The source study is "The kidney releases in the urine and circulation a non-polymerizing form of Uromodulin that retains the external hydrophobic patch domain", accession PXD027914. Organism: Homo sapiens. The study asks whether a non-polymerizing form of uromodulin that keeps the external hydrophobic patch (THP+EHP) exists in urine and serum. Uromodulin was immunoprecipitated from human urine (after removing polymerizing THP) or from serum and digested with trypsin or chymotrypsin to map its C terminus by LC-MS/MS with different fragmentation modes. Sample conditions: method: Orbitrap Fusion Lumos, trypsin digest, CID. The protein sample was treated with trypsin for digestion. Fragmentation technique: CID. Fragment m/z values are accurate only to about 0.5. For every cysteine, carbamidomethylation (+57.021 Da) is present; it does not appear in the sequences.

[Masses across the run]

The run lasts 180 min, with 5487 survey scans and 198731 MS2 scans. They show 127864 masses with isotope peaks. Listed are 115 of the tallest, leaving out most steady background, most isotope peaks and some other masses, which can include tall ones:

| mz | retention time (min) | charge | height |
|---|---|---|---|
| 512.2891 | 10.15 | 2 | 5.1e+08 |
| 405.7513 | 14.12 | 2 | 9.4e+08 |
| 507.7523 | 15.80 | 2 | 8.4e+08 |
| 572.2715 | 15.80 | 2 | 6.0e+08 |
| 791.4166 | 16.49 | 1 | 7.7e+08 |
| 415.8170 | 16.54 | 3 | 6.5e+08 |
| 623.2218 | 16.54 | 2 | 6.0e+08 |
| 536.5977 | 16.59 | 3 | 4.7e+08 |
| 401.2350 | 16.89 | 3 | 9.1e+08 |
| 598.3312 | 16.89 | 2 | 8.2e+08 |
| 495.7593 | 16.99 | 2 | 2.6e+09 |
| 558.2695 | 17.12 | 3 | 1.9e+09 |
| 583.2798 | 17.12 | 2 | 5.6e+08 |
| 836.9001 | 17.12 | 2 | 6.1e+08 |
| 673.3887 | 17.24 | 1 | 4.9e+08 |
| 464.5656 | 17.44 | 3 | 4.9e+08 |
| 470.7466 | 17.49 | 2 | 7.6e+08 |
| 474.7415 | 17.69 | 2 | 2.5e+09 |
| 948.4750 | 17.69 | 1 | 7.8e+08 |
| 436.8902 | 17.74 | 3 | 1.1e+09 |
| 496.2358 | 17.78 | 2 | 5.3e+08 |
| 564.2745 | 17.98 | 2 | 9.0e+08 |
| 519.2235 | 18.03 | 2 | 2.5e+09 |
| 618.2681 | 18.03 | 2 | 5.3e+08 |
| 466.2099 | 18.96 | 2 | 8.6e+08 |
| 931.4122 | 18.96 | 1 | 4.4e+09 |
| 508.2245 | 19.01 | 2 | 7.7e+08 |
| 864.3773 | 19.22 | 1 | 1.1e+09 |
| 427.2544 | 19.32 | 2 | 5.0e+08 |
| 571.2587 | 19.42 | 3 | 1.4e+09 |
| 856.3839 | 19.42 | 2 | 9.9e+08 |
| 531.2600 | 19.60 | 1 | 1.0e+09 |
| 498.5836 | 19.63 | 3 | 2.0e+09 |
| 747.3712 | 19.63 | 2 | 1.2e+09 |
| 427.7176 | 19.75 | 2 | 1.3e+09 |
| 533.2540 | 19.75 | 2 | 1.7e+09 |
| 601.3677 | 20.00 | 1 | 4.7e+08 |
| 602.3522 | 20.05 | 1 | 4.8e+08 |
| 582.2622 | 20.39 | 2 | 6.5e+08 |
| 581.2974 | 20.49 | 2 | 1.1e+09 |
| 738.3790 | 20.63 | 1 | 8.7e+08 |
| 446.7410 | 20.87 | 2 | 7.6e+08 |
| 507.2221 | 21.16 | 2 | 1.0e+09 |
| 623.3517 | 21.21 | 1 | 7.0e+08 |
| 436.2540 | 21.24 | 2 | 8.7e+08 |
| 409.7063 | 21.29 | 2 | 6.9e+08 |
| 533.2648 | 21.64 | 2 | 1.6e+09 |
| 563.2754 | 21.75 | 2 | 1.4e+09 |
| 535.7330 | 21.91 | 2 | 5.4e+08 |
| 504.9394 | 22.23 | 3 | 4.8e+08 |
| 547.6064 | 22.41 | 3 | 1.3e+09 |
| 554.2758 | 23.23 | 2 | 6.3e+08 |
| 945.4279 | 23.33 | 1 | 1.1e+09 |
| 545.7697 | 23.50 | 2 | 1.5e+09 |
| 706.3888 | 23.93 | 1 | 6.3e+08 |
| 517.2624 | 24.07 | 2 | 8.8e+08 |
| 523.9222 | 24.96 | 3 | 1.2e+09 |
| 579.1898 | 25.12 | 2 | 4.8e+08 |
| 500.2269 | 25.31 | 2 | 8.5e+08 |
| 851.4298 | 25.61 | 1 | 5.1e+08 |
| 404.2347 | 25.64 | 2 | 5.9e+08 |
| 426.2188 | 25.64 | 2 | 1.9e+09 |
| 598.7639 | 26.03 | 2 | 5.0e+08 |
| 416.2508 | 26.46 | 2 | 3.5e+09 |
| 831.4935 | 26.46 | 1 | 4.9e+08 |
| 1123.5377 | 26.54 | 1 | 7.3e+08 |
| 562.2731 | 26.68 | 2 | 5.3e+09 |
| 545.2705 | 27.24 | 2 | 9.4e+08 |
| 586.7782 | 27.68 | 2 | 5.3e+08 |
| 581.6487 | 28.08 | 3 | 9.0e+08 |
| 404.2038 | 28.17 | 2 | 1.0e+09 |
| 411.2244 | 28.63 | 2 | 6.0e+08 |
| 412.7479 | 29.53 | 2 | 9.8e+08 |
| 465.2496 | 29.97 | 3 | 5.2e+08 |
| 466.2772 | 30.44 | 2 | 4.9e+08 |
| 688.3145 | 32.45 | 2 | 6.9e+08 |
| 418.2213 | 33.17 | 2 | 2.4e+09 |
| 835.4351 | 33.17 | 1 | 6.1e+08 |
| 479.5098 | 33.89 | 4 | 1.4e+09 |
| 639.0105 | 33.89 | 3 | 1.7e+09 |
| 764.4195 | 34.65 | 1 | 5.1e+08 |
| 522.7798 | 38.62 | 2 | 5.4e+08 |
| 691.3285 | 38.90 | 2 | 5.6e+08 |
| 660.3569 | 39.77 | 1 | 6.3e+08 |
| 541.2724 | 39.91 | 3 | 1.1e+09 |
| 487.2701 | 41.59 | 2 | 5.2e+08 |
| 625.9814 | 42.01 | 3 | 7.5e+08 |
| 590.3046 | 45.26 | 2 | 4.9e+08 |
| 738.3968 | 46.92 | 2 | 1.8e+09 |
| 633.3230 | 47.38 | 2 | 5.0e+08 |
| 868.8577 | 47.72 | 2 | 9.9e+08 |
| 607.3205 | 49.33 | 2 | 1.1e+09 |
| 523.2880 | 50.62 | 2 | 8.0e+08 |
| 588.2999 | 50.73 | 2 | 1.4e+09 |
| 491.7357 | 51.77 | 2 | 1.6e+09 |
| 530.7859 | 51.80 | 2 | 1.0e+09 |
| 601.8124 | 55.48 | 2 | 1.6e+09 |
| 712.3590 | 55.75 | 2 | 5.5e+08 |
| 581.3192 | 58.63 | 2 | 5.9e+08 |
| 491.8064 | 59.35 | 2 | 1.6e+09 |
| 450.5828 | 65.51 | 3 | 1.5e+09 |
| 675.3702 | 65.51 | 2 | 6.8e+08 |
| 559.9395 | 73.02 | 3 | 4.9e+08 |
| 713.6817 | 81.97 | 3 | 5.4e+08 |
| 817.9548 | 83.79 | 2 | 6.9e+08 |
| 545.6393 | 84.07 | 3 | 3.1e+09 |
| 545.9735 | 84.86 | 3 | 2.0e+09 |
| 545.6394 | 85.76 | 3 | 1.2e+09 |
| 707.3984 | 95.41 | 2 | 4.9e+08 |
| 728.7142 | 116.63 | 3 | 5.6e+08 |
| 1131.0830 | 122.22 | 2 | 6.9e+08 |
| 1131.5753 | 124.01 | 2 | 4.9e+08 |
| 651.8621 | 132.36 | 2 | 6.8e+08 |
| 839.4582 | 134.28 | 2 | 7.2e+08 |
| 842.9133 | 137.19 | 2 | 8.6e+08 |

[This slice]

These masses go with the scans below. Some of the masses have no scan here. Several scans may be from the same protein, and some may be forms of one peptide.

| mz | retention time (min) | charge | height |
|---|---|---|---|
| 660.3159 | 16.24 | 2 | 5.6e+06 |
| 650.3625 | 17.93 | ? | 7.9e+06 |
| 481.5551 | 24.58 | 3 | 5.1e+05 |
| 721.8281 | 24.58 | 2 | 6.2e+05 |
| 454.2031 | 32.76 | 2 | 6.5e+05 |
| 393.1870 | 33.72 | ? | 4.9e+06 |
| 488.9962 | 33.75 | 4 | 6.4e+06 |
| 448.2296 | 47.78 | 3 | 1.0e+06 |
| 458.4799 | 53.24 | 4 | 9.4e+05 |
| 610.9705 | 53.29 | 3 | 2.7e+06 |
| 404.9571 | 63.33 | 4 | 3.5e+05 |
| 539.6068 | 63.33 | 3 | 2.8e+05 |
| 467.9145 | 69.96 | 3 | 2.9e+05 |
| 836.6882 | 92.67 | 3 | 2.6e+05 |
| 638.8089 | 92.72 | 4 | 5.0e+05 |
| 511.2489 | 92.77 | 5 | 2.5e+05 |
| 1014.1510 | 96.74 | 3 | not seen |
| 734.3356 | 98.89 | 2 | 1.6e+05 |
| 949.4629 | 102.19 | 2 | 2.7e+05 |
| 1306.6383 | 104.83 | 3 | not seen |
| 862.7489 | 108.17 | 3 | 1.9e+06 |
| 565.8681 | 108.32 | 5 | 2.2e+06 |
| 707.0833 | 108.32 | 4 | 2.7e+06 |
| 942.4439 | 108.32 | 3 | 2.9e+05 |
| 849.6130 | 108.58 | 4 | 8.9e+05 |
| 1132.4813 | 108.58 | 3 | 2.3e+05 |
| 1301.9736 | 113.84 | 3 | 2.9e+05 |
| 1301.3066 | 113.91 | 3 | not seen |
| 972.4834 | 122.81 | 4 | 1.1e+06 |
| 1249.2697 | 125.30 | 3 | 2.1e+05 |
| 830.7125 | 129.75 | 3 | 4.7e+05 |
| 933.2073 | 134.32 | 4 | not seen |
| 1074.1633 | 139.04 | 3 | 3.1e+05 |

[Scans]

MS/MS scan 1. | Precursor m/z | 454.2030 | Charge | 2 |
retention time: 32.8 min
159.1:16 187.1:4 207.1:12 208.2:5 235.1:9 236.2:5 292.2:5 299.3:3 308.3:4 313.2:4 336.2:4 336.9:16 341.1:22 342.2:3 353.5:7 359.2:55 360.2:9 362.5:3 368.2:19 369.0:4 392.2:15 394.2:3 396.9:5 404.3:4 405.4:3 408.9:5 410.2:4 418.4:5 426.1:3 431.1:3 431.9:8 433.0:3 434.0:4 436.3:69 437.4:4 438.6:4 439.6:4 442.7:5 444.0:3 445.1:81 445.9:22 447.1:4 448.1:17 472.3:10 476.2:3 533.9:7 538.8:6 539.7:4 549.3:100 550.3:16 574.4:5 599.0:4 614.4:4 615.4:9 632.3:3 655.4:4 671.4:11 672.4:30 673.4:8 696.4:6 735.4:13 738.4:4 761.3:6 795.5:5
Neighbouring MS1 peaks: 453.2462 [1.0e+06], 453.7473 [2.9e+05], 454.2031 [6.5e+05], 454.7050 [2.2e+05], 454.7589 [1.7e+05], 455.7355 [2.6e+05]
Assignments: 436.3 is y3+ +CEK | 549.3 is y4+ +I | 735.4 is y5+ +W | 368.2 is y5++ | 359.2 is b3+ +DGW | 472.3 is b4+ +I | 632.3 is b5+ +C | 761.3 is b6+ +E | 341.1 is b3-H2O+ | 614.4 is b5-H2O+ | 445.1 is p-H2O++ | 159.1 is imm. W | 360.2 is b3+ 13C | 437.4 is y3+ 13C | 550.3 is y4+ 13C
Proposed peptide: DGWICEK
Posterior probability: 0.99

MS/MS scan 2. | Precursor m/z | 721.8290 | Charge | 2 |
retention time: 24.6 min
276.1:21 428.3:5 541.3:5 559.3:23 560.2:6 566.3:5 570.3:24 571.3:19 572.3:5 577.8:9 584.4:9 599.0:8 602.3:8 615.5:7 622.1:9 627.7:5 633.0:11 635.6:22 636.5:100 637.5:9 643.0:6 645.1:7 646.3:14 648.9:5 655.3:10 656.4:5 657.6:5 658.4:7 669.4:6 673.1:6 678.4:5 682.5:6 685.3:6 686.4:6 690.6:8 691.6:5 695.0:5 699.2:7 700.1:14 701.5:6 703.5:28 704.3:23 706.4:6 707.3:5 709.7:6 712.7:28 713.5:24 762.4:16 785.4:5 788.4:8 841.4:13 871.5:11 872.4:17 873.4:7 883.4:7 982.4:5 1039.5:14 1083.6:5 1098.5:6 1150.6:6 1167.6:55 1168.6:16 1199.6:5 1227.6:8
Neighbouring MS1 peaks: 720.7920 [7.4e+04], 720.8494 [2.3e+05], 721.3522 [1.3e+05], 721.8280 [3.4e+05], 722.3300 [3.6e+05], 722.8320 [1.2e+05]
Assignments: 276.1 is y2+ +PC | 541.3 is y4+ +HQ | 655.3 is y5+ +N | 841.4 is y6+ +W | 1098.5 is y9+ +GSI | 1227.6 is y10+ +E | 678.4 is y11++ +K | 602.3 is b6+ | 788.4 is b7+ +W | 1039.5 is b9+ +NH | 1167.6 is b10+ +Q | 633.0 is b11++ +P | 584.4 is b6-H2O+ | 1150.6 is b10-NH3+ | 712.7 is p-H2O++ | 656.4 is y5+ 13C | 1168.6 is b10+ 13C
Proposed peptide: SKEGSIWNHQPC
Posterior probability: 0.99

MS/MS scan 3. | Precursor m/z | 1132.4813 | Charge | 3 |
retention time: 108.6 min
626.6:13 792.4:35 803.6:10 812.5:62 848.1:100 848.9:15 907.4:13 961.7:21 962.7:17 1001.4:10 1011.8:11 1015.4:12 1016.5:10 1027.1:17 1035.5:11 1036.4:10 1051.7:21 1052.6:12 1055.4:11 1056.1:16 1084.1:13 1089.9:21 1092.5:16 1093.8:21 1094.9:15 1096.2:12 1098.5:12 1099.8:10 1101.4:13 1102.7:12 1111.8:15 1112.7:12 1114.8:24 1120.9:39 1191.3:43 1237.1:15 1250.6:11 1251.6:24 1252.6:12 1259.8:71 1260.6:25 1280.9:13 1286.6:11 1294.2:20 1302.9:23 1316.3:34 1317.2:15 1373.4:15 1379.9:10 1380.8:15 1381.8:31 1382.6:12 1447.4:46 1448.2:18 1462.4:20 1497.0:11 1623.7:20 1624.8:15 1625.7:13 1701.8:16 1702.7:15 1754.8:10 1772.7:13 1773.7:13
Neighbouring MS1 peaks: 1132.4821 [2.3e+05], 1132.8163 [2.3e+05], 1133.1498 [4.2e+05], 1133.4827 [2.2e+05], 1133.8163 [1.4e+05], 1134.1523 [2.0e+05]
Assignments: 792.4 is y6+ | 907.4 is y7+ +D | 1035.5 is y8+ +K | 1251.6 is y10+ +SE | 626.6 is y10++ | 1623.7 is y13+ +PCD | 812.5 is y13++ | 848.1 is y14++ +A | 1055.4 is y17++ +WND | 1191.3 is y20++ +TGL | 1259.8 is y21++ +H | 1316.3 is y22++ +L | 1381.8 is y23++ +M | 1447.4 is y24++ +M | 1497.0 is y25++ +V | 1051.7 is y26+++ +C | 1286.6 is b11+ | 1701.8 is b14+ +WND | 1772.7 is b15+ +A | 1302.9 is b22++ | 1098.5 is b9-H2O+ | 1754.8 is b15-H2O+ | 1015.4 is b8+ or b17++ | 1252.6 is y10+ 13C | 1624.8 is y13+ 13C | 1702.7 is b14+ 13C | 1773.7 is b15+ 13C
Proposed peptide: ENCVMMLHTGLWNDAPCDSEKDGWICEK
Posterior probability: 0.99

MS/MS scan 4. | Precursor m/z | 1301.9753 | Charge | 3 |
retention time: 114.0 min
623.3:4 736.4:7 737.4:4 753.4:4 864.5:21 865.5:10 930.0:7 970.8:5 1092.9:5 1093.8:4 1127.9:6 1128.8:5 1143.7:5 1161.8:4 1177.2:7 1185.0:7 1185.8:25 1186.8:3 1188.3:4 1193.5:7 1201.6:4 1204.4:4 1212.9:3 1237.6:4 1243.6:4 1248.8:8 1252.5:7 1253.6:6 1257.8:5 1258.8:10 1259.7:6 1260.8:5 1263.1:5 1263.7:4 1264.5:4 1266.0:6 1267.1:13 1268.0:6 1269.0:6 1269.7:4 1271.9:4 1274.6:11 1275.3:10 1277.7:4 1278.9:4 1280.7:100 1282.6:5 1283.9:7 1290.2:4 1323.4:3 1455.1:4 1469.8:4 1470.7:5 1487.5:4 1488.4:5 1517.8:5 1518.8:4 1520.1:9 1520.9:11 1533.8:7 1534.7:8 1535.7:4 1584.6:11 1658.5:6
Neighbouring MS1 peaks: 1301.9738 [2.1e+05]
Assignments: 753.4 is y6+ | 1201.6 is y10+ | 1533.8 is y13+ +FQG | 1520.1 is y27++ | 623.3 is b5+ | 864.5 is b7+ +IK | 1258.8 is b22++ or y11+ | 865.5 is b7+ 13C
Proposed peptide: REHSLIKPYQGVGSSSMPLWDFQGSTM(ox)LTSQYVR picked at isotope +2
Posterior probability: 0.75
Lower-ranked matches: REHSLIKPYQGVGSSSM(ox)PLWDFQGSTMLTSQYVR picked at isotope +2 (prob. 0.10); none of these (prob. 0.15)

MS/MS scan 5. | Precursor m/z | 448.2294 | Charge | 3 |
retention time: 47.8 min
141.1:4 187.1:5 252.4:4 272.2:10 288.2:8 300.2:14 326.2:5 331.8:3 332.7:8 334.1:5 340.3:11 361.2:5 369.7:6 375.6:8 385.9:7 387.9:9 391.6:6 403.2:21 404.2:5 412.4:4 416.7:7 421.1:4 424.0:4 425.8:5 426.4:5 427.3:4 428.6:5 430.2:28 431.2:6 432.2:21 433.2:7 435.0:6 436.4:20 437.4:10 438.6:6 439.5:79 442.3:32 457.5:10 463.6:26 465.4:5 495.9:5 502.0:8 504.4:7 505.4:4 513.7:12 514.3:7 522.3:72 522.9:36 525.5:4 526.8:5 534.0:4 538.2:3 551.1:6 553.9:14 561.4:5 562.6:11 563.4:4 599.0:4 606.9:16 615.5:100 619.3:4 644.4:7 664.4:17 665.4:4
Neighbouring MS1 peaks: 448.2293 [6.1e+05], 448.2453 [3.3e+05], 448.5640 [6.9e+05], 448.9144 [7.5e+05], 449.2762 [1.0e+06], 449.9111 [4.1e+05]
Assignments: 664.4 is y5+ | 522.3 is y8++ +NHQ | 615.5 is y9++ +W | 300.2 is b2+ +IW | 551.1 is b4+ +NH | 340.3 is b5++ +Q | 272.2 is a2+ | 442.3 is p-H2O+++ | 665.4 is y5+ 13C
Proposed peptide: IWNHQPCFLK
Posterior probability: 0.99

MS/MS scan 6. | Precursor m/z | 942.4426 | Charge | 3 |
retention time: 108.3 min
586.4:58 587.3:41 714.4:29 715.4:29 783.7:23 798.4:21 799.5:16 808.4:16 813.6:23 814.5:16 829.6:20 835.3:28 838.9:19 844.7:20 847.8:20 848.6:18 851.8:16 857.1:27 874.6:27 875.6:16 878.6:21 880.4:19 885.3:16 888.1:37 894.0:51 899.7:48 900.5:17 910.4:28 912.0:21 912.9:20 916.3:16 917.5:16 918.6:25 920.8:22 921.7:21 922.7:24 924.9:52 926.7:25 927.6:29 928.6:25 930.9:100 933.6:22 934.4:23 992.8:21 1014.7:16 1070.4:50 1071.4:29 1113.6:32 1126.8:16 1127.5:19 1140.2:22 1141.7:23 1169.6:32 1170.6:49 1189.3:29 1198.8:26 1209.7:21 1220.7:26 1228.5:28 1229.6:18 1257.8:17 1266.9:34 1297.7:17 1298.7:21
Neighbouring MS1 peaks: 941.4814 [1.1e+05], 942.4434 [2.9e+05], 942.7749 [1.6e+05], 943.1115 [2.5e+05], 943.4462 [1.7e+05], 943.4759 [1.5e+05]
Assignments: 798.4 is y6+ | 927.6 is y7+ +E | 1113.6 is y8+ +W | 1228.5 is y9+ +D | 1070.4 is y16++ | 899.7 is y21+++ | 1209.7 is b10+ | 857.1 is b14++ | 1014.7 is b16++ +WE | 1266.9 is b20++ | 894.0 is b21+++ +F | 934.4 is b8-H2O+ | 1229.6 is y9+ 13C
Proposed peptide: EGSIWNHQPCFLKDWEMHVHFK
Posterior probability: 0.90

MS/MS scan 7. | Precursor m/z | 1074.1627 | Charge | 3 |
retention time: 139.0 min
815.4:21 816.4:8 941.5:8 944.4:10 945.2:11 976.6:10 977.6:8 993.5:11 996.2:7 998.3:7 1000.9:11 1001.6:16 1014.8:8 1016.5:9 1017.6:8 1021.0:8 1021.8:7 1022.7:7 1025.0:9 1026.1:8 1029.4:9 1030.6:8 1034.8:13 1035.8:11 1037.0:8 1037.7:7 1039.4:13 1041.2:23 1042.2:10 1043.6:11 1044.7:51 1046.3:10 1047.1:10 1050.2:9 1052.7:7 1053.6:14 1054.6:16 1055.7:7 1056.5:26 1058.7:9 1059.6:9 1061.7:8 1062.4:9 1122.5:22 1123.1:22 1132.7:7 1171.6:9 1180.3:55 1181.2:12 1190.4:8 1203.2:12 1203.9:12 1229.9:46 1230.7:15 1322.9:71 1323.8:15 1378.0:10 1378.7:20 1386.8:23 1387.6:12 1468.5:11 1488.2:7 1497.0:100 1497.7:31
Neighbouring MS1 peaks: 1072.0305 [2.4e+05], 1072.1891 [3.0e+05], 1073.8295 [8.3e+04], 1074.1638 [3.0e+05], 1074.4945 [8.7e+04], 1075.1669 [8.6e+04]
Assignments: 815.4 is y7+ | 1000.9 is y17++ | 1044.7 is y18++ +S | 1122.5 is y20++ +GV | 1180.3 is y21++ +D | 1229.9 is y22++ +V | 1322.9 is y23++ +W | 1386.8 is y24++ +Q | 1468.5 is y25++ +Y | 1497.0 is y26++ +G | 998.3 is y26+++ | 976.6 is b8+ | 1132.7 is b10+ +GV | 1046.3 is b18++ | 1203.2 is b21++ +QGE | 944.4 is y8+ or y16++ | 816.4 is y7+ 13C
Proposed peptide: VQGYQWVDGVSLSFSHWNQGEPNDAWGR picked at isotope +1
Posterior probability: 0.90

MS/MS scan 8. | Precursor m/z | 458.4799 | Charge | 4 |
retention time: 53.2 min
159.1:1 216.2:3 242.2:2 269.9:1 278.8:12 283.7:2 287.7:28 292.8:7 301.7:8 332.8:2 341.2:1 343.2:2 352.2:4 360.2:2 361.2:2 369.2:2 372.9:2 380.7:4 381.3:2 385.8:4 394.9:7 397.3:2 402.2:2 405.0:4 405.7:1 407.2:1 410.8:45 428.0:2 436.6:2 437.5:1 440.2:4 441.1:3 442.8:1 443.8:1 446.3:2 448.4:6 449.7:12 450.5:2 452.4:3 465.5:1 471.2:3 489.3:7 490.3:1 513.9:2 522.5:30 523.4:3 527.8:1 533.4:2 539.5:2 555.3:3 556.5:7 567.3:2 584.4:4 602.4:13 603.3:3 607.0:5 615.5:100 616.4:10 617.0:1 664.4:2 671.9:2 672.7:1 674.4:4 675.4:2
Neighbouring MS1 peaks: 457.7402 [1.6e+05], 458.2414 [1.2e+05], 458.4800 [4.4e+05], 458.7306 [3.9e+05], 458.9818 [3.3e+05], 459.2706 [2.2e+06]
Assignments: 522.5 is y8++ | 615.5 is y9++ +W | 410.8 is y9+++ | 671.9 is y10++ +I | 216.2 is b2+ +SK | 489.3 is b5+ +EGS | 602.4 is b6+ +I | 301.7 is b6++ | 394.9 is b7++ +W | 471.2 is b5-H2O+ | 490.3 is b5+ 13C | 603.3 is b6+ 13C
Proposed peptide: SKEGSIWNHQPCFLK
Posterior probability: 0.99

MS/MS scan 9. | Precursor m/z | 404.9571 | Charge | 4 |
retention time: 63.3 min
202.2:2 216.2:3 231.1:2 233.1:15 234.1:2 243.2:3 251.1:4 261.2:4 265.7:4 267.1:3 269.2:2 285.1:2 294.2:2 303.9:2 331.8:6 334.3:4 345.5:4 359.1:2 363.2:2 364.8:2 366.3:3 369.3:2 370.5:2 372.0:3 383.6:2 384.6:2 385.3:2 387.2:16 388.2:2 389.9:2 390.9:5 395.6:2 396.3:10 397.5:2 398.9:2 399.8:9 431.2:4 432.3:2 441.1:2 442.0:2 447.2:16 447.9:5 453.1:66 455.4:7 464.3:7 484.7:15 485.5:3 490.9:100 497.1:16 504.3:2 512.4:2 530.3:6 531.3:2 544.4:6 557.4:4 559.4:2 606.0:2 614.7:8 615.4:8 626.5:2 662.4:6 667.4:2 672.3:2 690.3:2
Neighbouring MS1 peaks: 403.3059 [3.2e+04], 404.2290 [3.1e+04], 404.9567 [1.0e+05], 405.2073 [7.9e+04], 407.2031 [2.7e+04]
Assignments: 431.2 is y3+ +HFK | 530.3 is y4+ +V | 399.8 is y6++ +MH | 464.3 is y7++ +E | 557.4 is y8++ +W | 614.7 is y9++ +D | 453.1 is y10+++ +K | 261.2 is b2+ +FL | 504.3 is b4+ +KD | 690.3 is b5+ +W | 396.3 is b9+++ | 243.2 is b2-H2O+ | 233.1 is a2+ | 490.9 is y11+++ or b11+++ | 531.3 is y4+ 13C
Proposed peptide: FLKDWEMHVHFK
Posterior probability: 0.99

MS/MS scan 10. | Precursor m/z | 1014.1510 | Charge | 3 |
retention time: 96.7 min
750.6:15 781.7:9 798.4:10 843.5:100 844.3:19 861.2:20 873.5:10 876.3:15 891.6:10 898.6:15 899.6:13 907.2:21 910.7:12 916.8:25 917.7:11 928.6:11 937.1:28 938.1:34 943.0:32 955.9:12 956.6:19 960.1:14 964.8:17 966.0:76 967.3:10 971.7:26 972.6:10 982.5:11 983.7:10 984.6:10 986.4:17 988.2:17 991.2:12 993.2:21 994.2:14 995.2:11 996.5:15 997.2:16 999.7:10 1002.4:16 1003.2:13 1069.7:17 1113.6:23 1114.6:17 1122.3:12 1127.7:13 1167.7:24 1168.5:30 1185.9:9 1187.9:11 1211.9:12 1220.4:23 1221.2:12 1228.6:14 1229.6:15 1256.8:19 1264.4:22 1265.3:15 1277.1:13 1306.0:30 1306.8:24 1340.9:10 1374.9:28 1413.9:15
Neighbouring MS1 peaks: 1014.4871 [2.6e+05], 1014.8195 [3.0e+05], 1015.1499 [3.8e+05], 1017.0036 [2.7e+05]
Against scan 6, the neutral mass is about 215.13 Da heavier. The peaks in common include scan 6's y6+, y8+ and y9+. Shifted by that mass, divided by the ion's charge: scan 6's b14++ to 964.8 (b16++ here), b16++ to 1122.3 (b18++ here).
Assignments: 798.4 is y6+ | 1113.6 is y8+ +WE | 1228.6 is y9+ +D | 1220.4 is y18++ | 1167.7 is b10+ | 907.2 is b15++ | 964.8 is b16++ +D | 1122.3 is b18++ +WE | 1187.9 is b19++ +M | 1114.6 is y8+ 13C
Proposed peptide: SKEGSIWNHQPCFLKDWEMHVHFK
Posterior probability: 0.90

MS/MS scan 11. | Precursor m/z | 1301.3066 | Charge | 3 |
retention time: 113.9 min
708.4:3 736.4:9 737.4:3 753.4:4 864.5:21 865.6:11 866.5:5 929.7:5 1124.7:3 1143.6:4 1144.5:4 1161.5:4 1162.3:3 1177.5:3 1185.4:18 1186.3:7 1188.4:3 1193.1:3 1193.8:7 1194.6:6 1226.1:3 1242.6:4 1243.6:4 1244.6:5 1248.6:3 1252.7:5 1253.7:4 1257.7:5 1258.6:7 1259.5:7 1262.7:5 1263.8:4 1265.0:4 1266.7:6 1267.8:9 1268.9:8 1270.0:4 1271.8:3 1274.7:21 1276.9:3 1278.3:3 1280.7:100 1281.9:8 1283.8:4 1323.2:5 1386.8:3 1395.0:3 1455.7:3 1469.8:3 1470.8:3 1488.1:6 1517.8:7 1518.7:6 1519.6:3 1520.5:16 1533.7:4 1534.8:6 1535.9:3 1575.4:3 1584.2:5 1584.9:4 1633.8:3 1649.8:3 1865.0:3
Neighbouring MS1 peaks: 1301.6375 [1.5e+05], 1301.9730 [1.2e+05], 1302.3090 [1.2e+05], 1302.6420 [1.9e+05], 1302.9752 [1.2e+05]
Assignments: 753.4 is y6+ | 1242.6 is y11+ | 1517.8 is y13+ +FQ | 736.4 is b6+ | 864.5 is b7+ +K | 1124.7 is b9+ +PY | 1252.7 is b10+ +Q | 1193.1 is b21++ | 1266.7 is b22++ +F | 1534.8 is b14-H2O+ | 708.4 is a6+ | 737.4 is b6+ 13C | 865.6 is b7+ 13C | 1253.7 is b10+ 13C
Proposed peptide: REHSLIKPYQGVGSSSM(ox)PLWDFQGSTMLTSQYVR
Posterior probability: 0.60
Lower-ranked matches: REHSLIKPYQGVGSSSMPLWDFQGSTM(ox)LTSQYVR (prob. 0.30)

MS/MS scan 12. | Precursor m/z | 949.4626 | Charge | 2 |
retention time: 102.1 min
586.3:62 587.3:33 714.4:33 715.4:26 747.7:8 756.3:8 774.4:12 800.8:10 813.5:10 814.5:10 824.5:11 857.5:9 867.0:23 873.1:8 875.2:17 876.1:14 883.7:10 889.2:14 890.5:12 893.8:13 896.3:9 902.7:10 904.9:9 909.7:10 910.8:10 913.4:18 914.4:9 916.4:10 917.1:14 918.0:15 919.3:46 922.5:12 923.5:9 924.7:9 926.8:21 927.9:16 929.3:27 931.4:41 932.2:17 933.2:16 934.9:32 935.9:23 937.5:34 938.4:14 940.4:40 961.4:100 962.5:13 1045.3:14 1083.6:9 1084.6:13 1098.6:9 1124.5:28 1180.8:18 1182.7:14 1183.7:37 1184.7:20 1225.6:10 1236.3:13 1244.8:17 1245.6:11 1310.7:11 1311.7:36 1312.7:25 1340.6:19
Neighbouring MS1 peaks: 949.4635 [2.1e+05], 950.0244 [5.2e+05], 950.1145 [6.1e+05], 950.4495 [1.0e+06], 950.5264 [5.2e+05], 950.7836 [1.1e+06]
Assignments: 961.4 is y8+ | 1124.5 is y9+ +Y | 1225.6 is y10+ +T | 1340.6 is y11+ +D | 857.5 is y14++ +IFL | 774.4 is b7+ | 937.5 is b8+ +Y | 756.3 is b7-H2O+ | 940.4 is p-H2O++ | 938.4 is b8+ 13C | 962.5 is y8+ 13C
Proposed peptide: LAIFLDTYPNDETTER
Posterior probability: 0.90

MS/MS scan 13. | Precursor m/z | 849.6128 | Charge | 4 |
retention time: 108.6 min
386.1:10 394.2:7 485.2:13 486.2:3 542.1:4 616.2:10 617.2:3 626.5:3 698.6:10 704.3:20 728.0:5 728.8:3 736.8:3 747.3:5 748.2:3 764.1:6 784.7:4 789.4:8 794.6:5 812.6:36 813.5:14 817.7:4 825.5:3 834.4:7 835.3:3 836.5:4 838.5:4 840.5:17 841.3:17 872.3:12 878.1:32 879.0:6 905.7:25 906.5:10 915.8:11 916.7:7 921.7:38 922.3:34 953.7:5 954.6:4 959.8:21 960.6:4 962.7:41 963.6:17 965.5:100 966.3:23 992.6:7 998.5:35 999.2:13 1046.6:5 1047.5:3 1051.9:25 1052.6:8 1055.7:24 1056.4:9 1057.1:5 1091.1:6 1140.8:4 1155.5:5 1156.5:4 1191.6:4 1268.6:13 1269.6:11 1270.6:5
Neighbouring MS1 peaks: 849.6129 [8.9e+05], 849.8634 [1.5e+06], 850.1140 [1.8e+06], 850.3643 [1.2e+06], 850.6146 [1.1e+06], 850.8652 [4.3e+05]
Assignments: 812.6 is y13++ | 905.7 is y15++ +DA | 962.7 is y16++ +N | 1055.7 is y17++ +W | 704.3 is y17+++ | 1140.8 is y19++ +GL | 921.7 is y23+++ | 965.5 is y24+++ +M | 736.8 is b12++ | 386.1 is b3-H2O+ | 485.2 is b4-H2O+ | 616.2 is b5-H2O+ | 747.3 is b6-H2O+ | 1155.5 is b10-H2O+ | 1268.6 is b11-H2O+ | 998.5 is y25+++ or b8-NH3+
Proposed peptide: ENCVMMLHTGLWNDAPCDSEKDGWICEK
Posterior probability: 0.90

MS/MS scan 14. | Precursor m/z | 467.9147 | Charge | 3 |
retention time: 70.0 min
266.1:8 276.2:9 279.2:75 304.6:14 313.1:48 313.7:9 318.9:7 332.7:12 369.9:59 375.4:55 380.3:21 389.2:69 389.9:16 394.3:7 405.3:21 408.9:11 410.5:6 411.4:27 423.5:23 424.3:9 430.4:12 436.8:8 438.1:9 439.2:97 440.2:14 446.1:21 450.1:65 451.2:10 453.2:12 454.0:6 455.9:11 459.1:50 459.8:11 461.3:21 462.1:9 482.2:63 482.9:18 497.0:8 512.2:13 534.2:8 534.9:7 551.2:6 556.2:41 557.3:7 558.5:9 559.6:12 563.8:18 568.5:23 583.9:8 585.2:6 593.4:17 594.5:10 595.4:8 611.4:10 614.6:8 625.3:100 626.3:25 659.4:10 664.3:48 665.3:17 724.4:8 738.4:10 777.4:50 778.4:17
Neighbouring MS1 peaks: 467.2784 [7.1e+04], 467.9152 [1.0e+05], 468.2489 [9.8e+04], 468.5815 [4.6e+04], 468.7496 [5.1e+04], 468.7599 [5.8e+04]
Assignments: 276.2 is y2+ +TR | 439.2 is y3+ +Y | 625.3 is y4+ +W | 313.1 is y4++ | 738.4 is y5+ +L | 369.9 is y5++ | 664.3 is b7+ | 332.7 is b7++ | 777.4 is b8+ +L | 389.2 is b8++ | 482.2 is b9++ +W | 563.8 is b10++ +Y | 614.6 is b11++ +T | 405.3 is y6++ or b4-H2O+ | 440.2 is y3+ 13C | 626.3 is y4+ 13C | 665.3 is b7+ 13C | 778.4 is b8+ 13C
Proposed peptide: LHGDGIALWYTR
Posterior probability: 0.99

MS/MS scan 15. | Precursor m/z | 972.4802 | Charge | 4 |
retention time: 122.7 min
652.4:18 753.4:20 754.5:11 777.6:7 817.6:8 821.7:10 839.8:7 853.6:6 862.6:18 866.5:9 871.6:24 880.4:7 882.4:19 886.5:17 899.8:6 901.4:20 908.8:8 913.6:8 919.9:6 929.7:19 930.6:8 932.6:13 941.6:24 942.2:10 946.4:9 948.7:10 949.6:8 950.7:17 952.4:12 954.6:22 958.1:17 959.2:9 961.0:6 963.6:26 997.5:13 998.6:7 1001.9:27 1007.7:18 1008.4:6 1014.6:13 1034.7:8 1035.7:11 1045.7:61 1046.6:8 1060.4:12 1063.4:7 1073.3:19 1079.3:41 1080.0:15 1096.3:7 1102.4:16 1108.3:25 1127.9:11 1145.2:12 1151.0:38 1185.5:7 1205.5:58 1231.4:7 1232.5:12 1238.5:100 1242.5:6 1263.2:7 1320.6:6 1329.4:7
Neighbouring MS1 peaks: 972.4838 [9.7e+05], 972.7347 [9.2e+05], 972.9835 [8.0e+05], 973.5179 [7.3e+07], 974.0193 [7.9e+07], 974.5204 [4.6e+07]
Assignments: 652.4 is y5+ | 753.4 is y6+ +T | 866.5 is y7+ +L | 997.5 is y8+ +M | 1242.5 is y11+ +GST | 777.6 is b14++ | 1127.9 is b20++ | 1045.7 is b28+++ | 1079.3 is b29+++ +T | 1151.0 is b31+++ +SQ | 1205.5 is b32+++ +Y | 1238.5 is b33+++ +V | 754.5 is y6+ 13C | 998.6 is y8+ 13C
Proposed peptide: REHSLIKPYQ(deam)GVGSSSMPLWDFQGSTMLTSQYVR
Posterior probability: 0.20
Lower-ranked matches: REHSLIKPYQGVGSSSMPLWDFQ(deam)GSTMLTSQYVR (prob. 0.10); none of these (prob. 0.70)

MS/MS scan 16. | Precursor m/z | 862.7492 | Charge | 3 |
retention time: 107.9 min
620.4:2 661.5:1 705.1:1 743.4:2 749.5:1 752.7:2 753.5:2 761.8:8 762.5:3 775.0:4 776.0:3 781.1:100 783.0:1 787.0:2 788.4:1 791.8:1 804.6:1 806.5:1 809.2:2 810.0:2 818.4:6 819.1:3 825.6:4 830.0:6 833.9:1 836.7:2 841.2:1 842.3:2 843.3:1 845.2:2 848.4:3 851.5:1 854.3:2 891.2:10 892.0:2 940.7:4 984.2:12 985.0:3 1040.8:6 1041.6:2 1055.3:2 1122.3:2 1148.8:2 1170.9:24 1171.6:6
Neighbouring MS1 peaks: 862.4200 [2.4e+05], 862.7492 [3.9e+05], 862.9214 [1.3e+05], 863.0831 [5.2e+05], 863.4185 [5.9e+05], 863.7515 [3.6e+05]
Assignments: 825.6 is y15++ | 891.2 is y16++ +M | 940.7 is y17++ +V | 984.2 is y18++ +S | 1040.8 is y19++ +I | 1122.3 is y20++ +Y | 1170.9 is y21++ +P | 781.1 is y21+++ | 761.8 is b14++
Proposed peptide: VFPYISVMVNN(deam)GSLSYDHSKDGR
Posterior probability: 0.75
Lower-ranked matches: VFPYISVMVN(deam)NGSLSYDHSKDGR (prob. 0.10); none of these (prob. 0.15)

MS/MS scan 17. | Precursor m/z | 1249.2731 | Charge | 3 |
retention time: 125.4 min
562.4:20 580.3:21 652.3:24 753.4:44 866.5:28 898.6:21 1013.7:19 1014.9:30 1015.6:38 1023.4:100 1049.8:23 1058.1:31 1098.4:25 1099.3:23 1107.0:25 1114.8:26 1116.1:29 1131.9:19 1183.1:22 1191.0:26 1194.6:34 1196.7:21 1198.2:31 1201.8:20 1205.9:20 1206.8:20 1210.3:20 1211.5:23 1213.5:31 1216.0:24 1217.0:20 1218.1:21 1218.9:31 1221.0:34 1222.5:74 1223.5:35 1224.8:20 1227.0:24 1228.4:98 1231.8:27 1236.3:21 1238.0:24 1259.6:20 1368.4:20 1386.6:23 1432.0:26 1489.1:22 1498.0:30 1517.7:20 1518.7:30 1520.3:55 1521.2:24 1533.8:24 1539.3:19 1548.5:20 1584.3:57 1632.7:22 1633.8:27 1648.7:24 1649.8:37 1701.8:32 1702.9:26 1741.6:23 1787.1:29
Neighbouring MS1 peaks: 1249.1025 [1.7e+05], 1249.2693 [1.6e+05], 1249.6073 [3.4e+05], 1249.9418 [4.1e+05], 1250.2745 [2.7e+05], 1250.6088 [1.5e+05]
Assignments: 652.3 is y5+ | 753.4 is y6+ +T | 866.5 is y7+ +L | 1013.7 is y8+ +M(ox) | 1114.8 is y9+ +T | 1201.8 is y10+ +S | 1386.6 is y12+ +QG | 1533.8 is y13+ +F | 1648.7 is y14+ +D | 1023.4 is y17++ +PLW | 1218.9 is y21++ | 580.3 is b5+ | 1701.8 is b16+ | 1049.8 is b19++ +PLW | 1107.0 is b20++ +D | 1210.3 is y21-H2O++ | 1131.9 is y30+++ or y19++ | 1702.9 is b16+ 13C
Proposed peptide: EHSLIKPYQGVGSSSMPLWDFQGSTM(ox)LTSQYVR
Posterior probability: 0.85
Lower-ranked matches: none of these (prob. 0.15)

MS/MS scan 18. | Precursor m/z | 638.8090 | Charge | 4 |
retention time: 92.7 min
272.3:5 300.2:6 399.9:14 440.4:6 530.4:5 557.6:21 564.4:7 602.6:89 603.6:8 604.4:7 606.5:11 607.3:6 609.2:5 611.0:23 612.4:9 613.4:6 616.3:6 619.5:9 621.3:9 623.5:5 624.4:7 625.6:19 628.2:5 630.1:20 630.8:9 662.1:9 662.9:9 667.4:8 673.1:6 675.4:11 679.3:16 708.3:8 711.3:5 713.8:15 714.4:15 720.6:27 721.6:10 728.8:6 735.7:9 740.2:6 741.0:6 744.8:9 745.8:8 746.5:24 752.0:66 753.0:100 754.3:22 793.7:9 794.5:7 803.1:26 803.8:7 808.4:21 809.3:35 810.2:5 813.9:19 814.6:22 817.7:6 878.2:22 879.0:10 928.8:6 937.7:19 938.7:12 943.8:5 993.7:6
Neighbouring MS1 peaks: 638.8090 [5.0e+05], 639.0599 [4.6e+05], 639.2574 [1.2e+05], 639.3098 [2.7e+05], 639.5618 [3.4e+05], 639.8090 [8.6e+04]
Compared with scan 10, this peptide measures about 488.22 Da lighter. Moved by the same mass, divided by the ion's charge: scan 10's b10+ to 679.3 (b5+ here), b15++ to 662.9 (b10++ here), b16++ to 720.6 (b11++ here), b18++ to 878.2 (b13++ here).
Assignments: 530.4 is y4+ | 667.4 is y5+ +H | 399.9 is y6++ +M | 557.6 is y8++ +WE | 735.7 is y11++ +LKD | 809.3 is y12++ +F | 937.7 is y14++ +PC | 625.6 is y14+++ | 713.8 is y16+++ +HQ | 752.0 is y17+++ +N | 300.2 is b2+ +IW | 679.3 is b5+ +NHQ | 662.9 is b10++ | 720.6 is b11++ +D | 878.2 is b13++ +WE | 272.3 is a2+
Proposed peptide: IWNHQPCFLKDWEMHVHFK
Posterior probability: 0.99

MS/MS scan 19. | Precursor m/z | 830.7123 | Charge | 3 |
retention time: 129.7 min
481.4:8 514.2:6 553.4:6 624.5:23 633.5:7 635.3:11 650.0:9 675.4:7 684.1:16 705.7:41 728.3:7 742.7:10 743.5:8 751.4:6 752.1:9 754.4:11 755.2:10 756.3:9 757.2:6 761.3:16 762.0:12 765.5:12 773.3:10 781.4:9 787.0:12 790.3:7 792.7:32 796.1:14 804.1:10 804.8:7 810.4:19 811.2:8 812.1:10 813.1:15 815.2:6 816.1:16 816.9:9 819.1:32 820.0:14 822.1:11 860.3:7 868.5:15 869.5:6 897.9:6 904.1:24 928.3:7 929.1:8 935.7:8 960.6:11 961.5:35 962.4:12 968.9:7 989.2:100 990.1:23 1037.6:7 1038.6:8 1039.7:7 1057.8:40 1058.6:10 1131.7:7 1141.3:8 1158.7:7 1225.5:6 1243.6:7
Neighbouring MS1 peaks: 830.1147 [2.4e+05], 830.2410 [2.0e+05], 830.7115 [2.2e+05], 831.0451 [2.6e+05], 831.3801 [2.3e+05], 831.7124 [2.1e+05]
Assignments: 635.3 is y5+ | 961.5 is y8+ +PND | 481.4 is y8++ | 1225.5 is y10+ +TY | 812.1 is y13++ +FLD(na) | 904.1 is y15++ +AI | 960.6 is y16++ +L | 989.2 is y17++ +G | 1057.8 is y18++ +H | 705.7 is y18+++ | 792.7 is y20+++ +NF | 514.2 is b4+ | 633.5 is b11++ | 684.1 is b12++ +T | 765.5 is b13++ +Y | 1158.7 is b20++ | 624.5 is b11-H2O++ | 868.5 is b8+ or y14++ | 962.4 is y8+ 13C
Proposed peptide: DNFHGLAIFLDTYPNDETTER + a sodium ion in place of a proton (+21.982 Da) (site open)
Posterior probability: 0.90

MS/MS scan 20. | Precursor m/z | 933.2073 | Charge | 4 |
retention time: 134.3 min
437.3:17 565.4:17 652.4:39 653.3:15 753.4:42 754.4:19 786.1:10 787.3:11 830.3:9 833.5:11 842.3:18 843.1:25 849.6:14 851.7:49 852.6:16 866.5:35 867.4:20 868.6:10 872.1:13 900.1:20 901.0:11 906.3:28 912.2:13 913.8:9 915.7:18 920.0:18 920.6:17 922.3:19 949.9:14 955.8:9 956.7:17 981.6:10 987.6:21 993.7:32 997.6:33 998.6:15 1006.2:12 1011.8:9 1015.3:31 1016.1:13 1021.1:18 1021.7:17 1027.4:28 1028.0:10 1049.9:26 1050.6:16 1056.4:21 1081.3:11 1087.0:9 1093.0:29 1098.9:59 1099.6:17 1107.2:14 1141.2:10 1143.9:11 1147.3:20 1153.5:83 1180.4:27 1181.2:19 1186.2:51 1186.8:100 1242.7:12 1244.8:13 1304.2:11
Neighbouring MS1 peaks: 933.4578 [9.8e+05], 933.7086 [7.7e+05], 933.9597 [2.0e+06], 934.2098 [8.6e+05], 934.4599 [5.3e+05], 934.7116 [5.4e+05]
Relative to scan 17, the neutral mass is about 16.00 Da lighter. The peaks in common include that scan's b20++, y5+, y6+ and y7+. Moved by the same mass, divided by the ion's charge: scan 17's y8+ to 997.6, y17++ to 1015.3.
Assignments: 437.3 is y3+ +YVR | 565.4 is y4+ +Q | 652.4 is y5+ +S | 753.4 is y6+ +T | 866.5 is y7+ +L | 997.6 is y8+ +M | 1242.7 is y11+ +GST | 1015.3 is y17++ | 786.1 is b15++ | 851.7 is b16++ +M | 900.1 is b17++ +P | 956.7 is b18++ +L | 1107.2 is b20++ +WD | 1244.8 is b22++ +FQ | 1098.9 is b30+++ | 1186.2 is b32+++ +YV | 653.3 is y5+ 13C | 754.4 is y6+ 13C | 867.4 is y7+ 13C | 998.6 is y8+ 13C
Proposed peptide: EHSLIKPYQGVGSSSMPLWDFQGSTMLTSQYVR
Posterior probability: 0.99

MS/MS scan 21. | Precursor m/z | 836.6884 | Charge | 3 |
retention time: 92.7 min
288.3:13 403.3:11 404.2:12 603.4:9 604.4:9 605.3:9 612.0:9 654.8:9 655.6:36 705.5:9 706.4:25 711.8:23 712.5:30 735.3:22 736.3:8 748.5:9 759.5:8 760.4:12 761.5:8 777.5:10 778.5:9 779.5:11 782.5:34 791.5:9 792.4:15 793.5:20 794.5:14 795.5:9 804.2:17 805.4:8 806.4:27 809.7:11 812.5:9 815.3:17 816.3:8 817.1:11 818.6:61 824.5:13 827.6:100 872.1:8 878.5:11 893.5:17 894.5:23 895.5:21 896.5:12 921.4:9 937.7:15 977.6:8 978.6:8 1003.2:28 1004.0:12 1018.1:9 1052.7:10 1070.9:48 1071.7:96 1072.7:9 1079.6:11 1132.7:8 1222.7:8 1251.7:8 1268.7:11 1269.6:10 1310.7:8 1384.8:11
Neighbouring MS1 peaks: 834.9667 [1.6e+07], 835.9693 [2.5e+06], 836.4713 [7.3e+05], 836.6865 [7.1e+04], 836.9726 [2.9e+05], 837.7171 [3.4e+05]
Assignments: 735.3 is y6+ | 806.4 is y7+ +A | 921.4 is y8+ +D | 815.3 is y14++ | 872.1 is y15++ +L | 937.7 is y16++ +M | 1003.2 is y17++ +M | 1052.7 is y18++ +V | 1132.7 is y19++ +C | 404.2 is b3+ +ENC | 878.5 is b7+ | 736.3 is y6+ 13C
Proposed peptide: ENCVMMLHTGLWNDAPCDSEK picked at isotope +1
Posterior probability: 0.99

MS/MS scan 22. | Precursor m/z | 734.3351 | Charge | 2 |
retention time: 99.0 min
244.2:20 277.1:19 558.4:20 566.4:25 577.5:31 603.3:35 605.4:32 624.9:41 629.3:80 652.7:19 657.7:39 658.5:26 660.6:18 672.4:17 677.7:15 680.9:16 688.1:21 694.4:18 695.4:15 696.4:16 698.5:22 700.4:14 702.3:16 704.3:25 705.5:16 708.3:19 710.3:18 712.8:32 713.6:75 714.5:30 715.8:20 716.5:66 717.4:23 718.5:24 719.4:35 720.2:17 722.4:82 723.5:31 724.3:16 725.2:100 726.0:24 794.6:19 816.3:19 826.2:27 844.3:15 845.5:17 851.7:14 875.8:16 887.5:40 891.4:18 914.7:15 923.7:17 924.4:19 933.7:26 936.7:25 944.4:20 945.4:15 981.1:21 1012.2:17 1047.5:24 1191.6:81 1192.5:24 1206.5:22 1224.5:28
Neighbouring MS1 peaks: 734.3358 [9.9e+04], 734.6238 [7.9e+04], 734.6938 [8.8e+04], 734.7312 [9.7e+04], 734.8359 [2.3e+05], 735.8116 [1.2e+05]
Assignments: 244.2 is y2+ +PK | 887.5 is y7+ | 1047.5 is y8+ +C | 1191.6 is y10+ +GS | 277.1 is b2+ +FE | 891.4 is b7+ | 1224.5 is b10+ +FSV | 1206.5 is b10-H2O+ | 725.2 is p-H2O++ | 1192.5 is y10+ 13C
Proposed peptide: FEGSCYFFSVPK
Posterior probability: 0.99

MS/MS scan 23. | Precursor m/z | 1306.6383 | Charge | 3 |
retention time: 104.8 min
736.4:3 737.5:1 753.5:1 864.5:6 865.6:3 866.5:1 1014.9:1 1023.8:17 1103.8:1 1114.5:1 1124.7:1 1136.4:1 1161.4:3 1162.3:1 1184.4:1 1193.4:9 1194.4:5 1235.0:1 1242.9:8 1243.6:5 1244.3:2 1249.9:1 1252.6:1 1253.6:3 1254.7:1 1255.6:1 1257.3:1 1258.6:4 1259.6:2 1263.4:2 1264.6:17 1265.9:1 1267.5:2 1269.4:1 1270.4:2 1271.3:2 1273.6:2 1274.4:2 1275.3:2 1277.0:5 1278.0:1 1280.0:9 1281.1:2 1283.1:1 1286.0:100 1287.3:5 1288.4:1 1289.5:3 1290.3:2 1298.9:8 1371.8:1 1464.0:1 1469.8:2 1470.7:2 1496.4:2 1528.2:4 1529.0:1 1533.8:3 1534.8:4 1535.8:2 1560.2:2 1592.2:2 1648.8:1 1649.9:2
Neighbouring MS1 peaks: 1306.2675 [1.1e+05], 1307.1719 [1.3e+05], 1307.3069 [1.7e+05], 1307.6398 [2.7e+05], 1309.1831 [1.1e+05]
Assignments: 1258.6 is y11+ | 1533.8 is y13+ +FQ | 736.4 is b6+ | 864.5 is b7+ +K | 1193.4 is b21++ | 1534.8 is b14-H2O+ | 737.5 is b6+ 13C | 865.6 is b7+ 13C | 1259.6 is y11+ 13C | 1535.8 is b14-H2O+ 13C
Proposed peptide: REHSLIKPYQGVGSSSM(ox)PLWDFQGSTM(ox)LTSQYVR
Posterior probability: 0.90

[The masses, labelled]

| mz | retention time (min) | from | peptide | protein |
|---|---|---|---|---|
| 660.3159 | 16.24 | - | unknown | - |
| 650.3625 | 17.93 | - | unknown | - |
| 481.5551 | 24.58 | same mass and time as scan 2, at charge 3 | SKEGSIWNHQPC | LMAN2 |
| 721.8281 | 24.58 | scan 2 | SKEGSIWNHQPC | LMAN2 |
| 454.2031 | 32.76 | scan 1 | DGWICEK | CLEC4G |
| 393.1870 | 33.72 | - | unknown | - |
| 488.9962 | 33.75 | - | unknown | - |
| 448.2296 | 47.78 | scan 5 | IWNHQPCFLK | LMAN2 |
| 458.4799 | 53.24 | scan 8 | SKEGSIWNHQPCFLK | LMAN2 |
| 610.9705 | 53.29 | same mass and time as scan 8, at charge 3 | SKEGSIWNHQPCFLK | LMAN2 |
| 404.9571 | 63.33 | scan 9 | FLKDWEMHVHFK | LMAN2 |
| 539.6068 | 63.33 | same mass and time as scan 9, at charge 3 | FLKDWEMHVHFK | LMAN2 |
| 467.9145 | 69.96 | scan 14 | LHGDGIALWYTR | LMAN2 |
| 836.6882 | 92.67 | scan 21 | ENCVMMLHTGLWNDAPCDSEK picked at isotope +1 | CLEC4G |
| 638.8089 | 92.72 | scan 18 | IWNHQPCFLKDWEMHVHFK | LMAN2 |
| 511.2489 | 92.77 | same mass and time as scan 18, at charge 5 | IWNHQPCFLKDWEMHVHFK | LMAN2 |
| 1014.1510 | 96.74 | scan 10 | SKEGSIWNHQPCFLKDWEMHVHFK | LMAN2 |
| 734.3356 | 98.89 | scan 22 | FEGSCYFFSVPK | CLEC4G |
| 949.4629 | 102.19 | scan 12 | LAIFLDTYPNDETTER | LMAN2 |
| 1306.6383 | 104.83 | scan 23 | REHSLIKPYQGVGSSSM(ox)PLWDFQGSTM(ox)LTSQYVR | LMAN2 |
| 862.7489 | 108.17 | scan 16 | VFPYISVMVNN(deam)GSLSYDHSKDGR (site uncertain) | LMAN2 |
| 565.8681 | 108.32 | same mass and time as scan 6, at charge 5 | EGSIWNHQPCFLKDWEMHVHFK | LMAN2 |
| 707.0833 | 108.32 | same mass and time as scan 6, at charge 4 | EGSIWNHQPCFLKDWEMHVHFK | LMAN2 |
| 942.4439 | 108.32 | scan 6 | EGSIWNHQPCFLKDWEMHVHFK | LMAN2 |
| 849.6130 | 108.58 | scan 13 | ENCVMMLHTGLWNDAPCDSEKDGWICEK | CLEC4G |
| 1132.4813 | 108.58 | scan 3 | ENCVMMLHTGLWNDAPCDSEKDGWICEK | CLEC4G |
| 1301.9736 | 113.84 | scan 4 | REHSLIKPYQGVGSSSMPLWDFQGSTM(ox)LTSQYVR picked at isotope +2 (site uncertain) | LMAN2 |
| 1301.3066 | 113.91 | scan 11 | REHSLIKPYQGVGSSSM(ox)PLWDFQGSTMLTSQYVR (site uncertain) | LMAN2 |
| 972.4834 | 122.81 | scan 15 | REHSLIKPYQ(deam)GVGSSSMPLWDFQGSTMLTSQYVR (only a guess) | LMAN2, if the peptide is right |
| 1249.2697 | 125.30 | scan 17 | EHSLIKPYQGVGSSSMPLWDFQGSTM(ox)LTSQYVR | LMAN2 |
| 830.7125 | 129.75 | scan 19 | DNFHGLAIFLDTYPNDETTER + a sodium ion in place of a proton (+21.982 Da) (site open) | LMAN2 |
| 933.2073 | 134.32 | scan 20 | EHSLIKPYQGVGSSSMPLWDFQGSTMLTSQYVR | LMAN2 |
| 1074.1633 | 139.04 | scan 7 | VQGYQWVDGVSLSFSHWNQGEPNDAWGR picked at isotope +1 | CLEC4G |

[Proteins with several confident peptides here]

- Scans 1, 3, 7, 13, 21 and 22: 5 peptides of C-type lectin domain family 4 member G (CLEC4G, Q6UXB4). These scans cover residues 172-183 and 234-289 of its 293 residues.
- Scans 2, 4, 5, 6, 8, 9, 10, 11, 12, 14, 16, 17, 18, 19, 20 and 23: 13 peptides of Vesicular integral-membrane protein VIP36 (LMAN2, Q12907). These scans cover residues 56-89, 96-119, 128-139 and 152-195 of its 356 residues. Scan 15 may belong here too.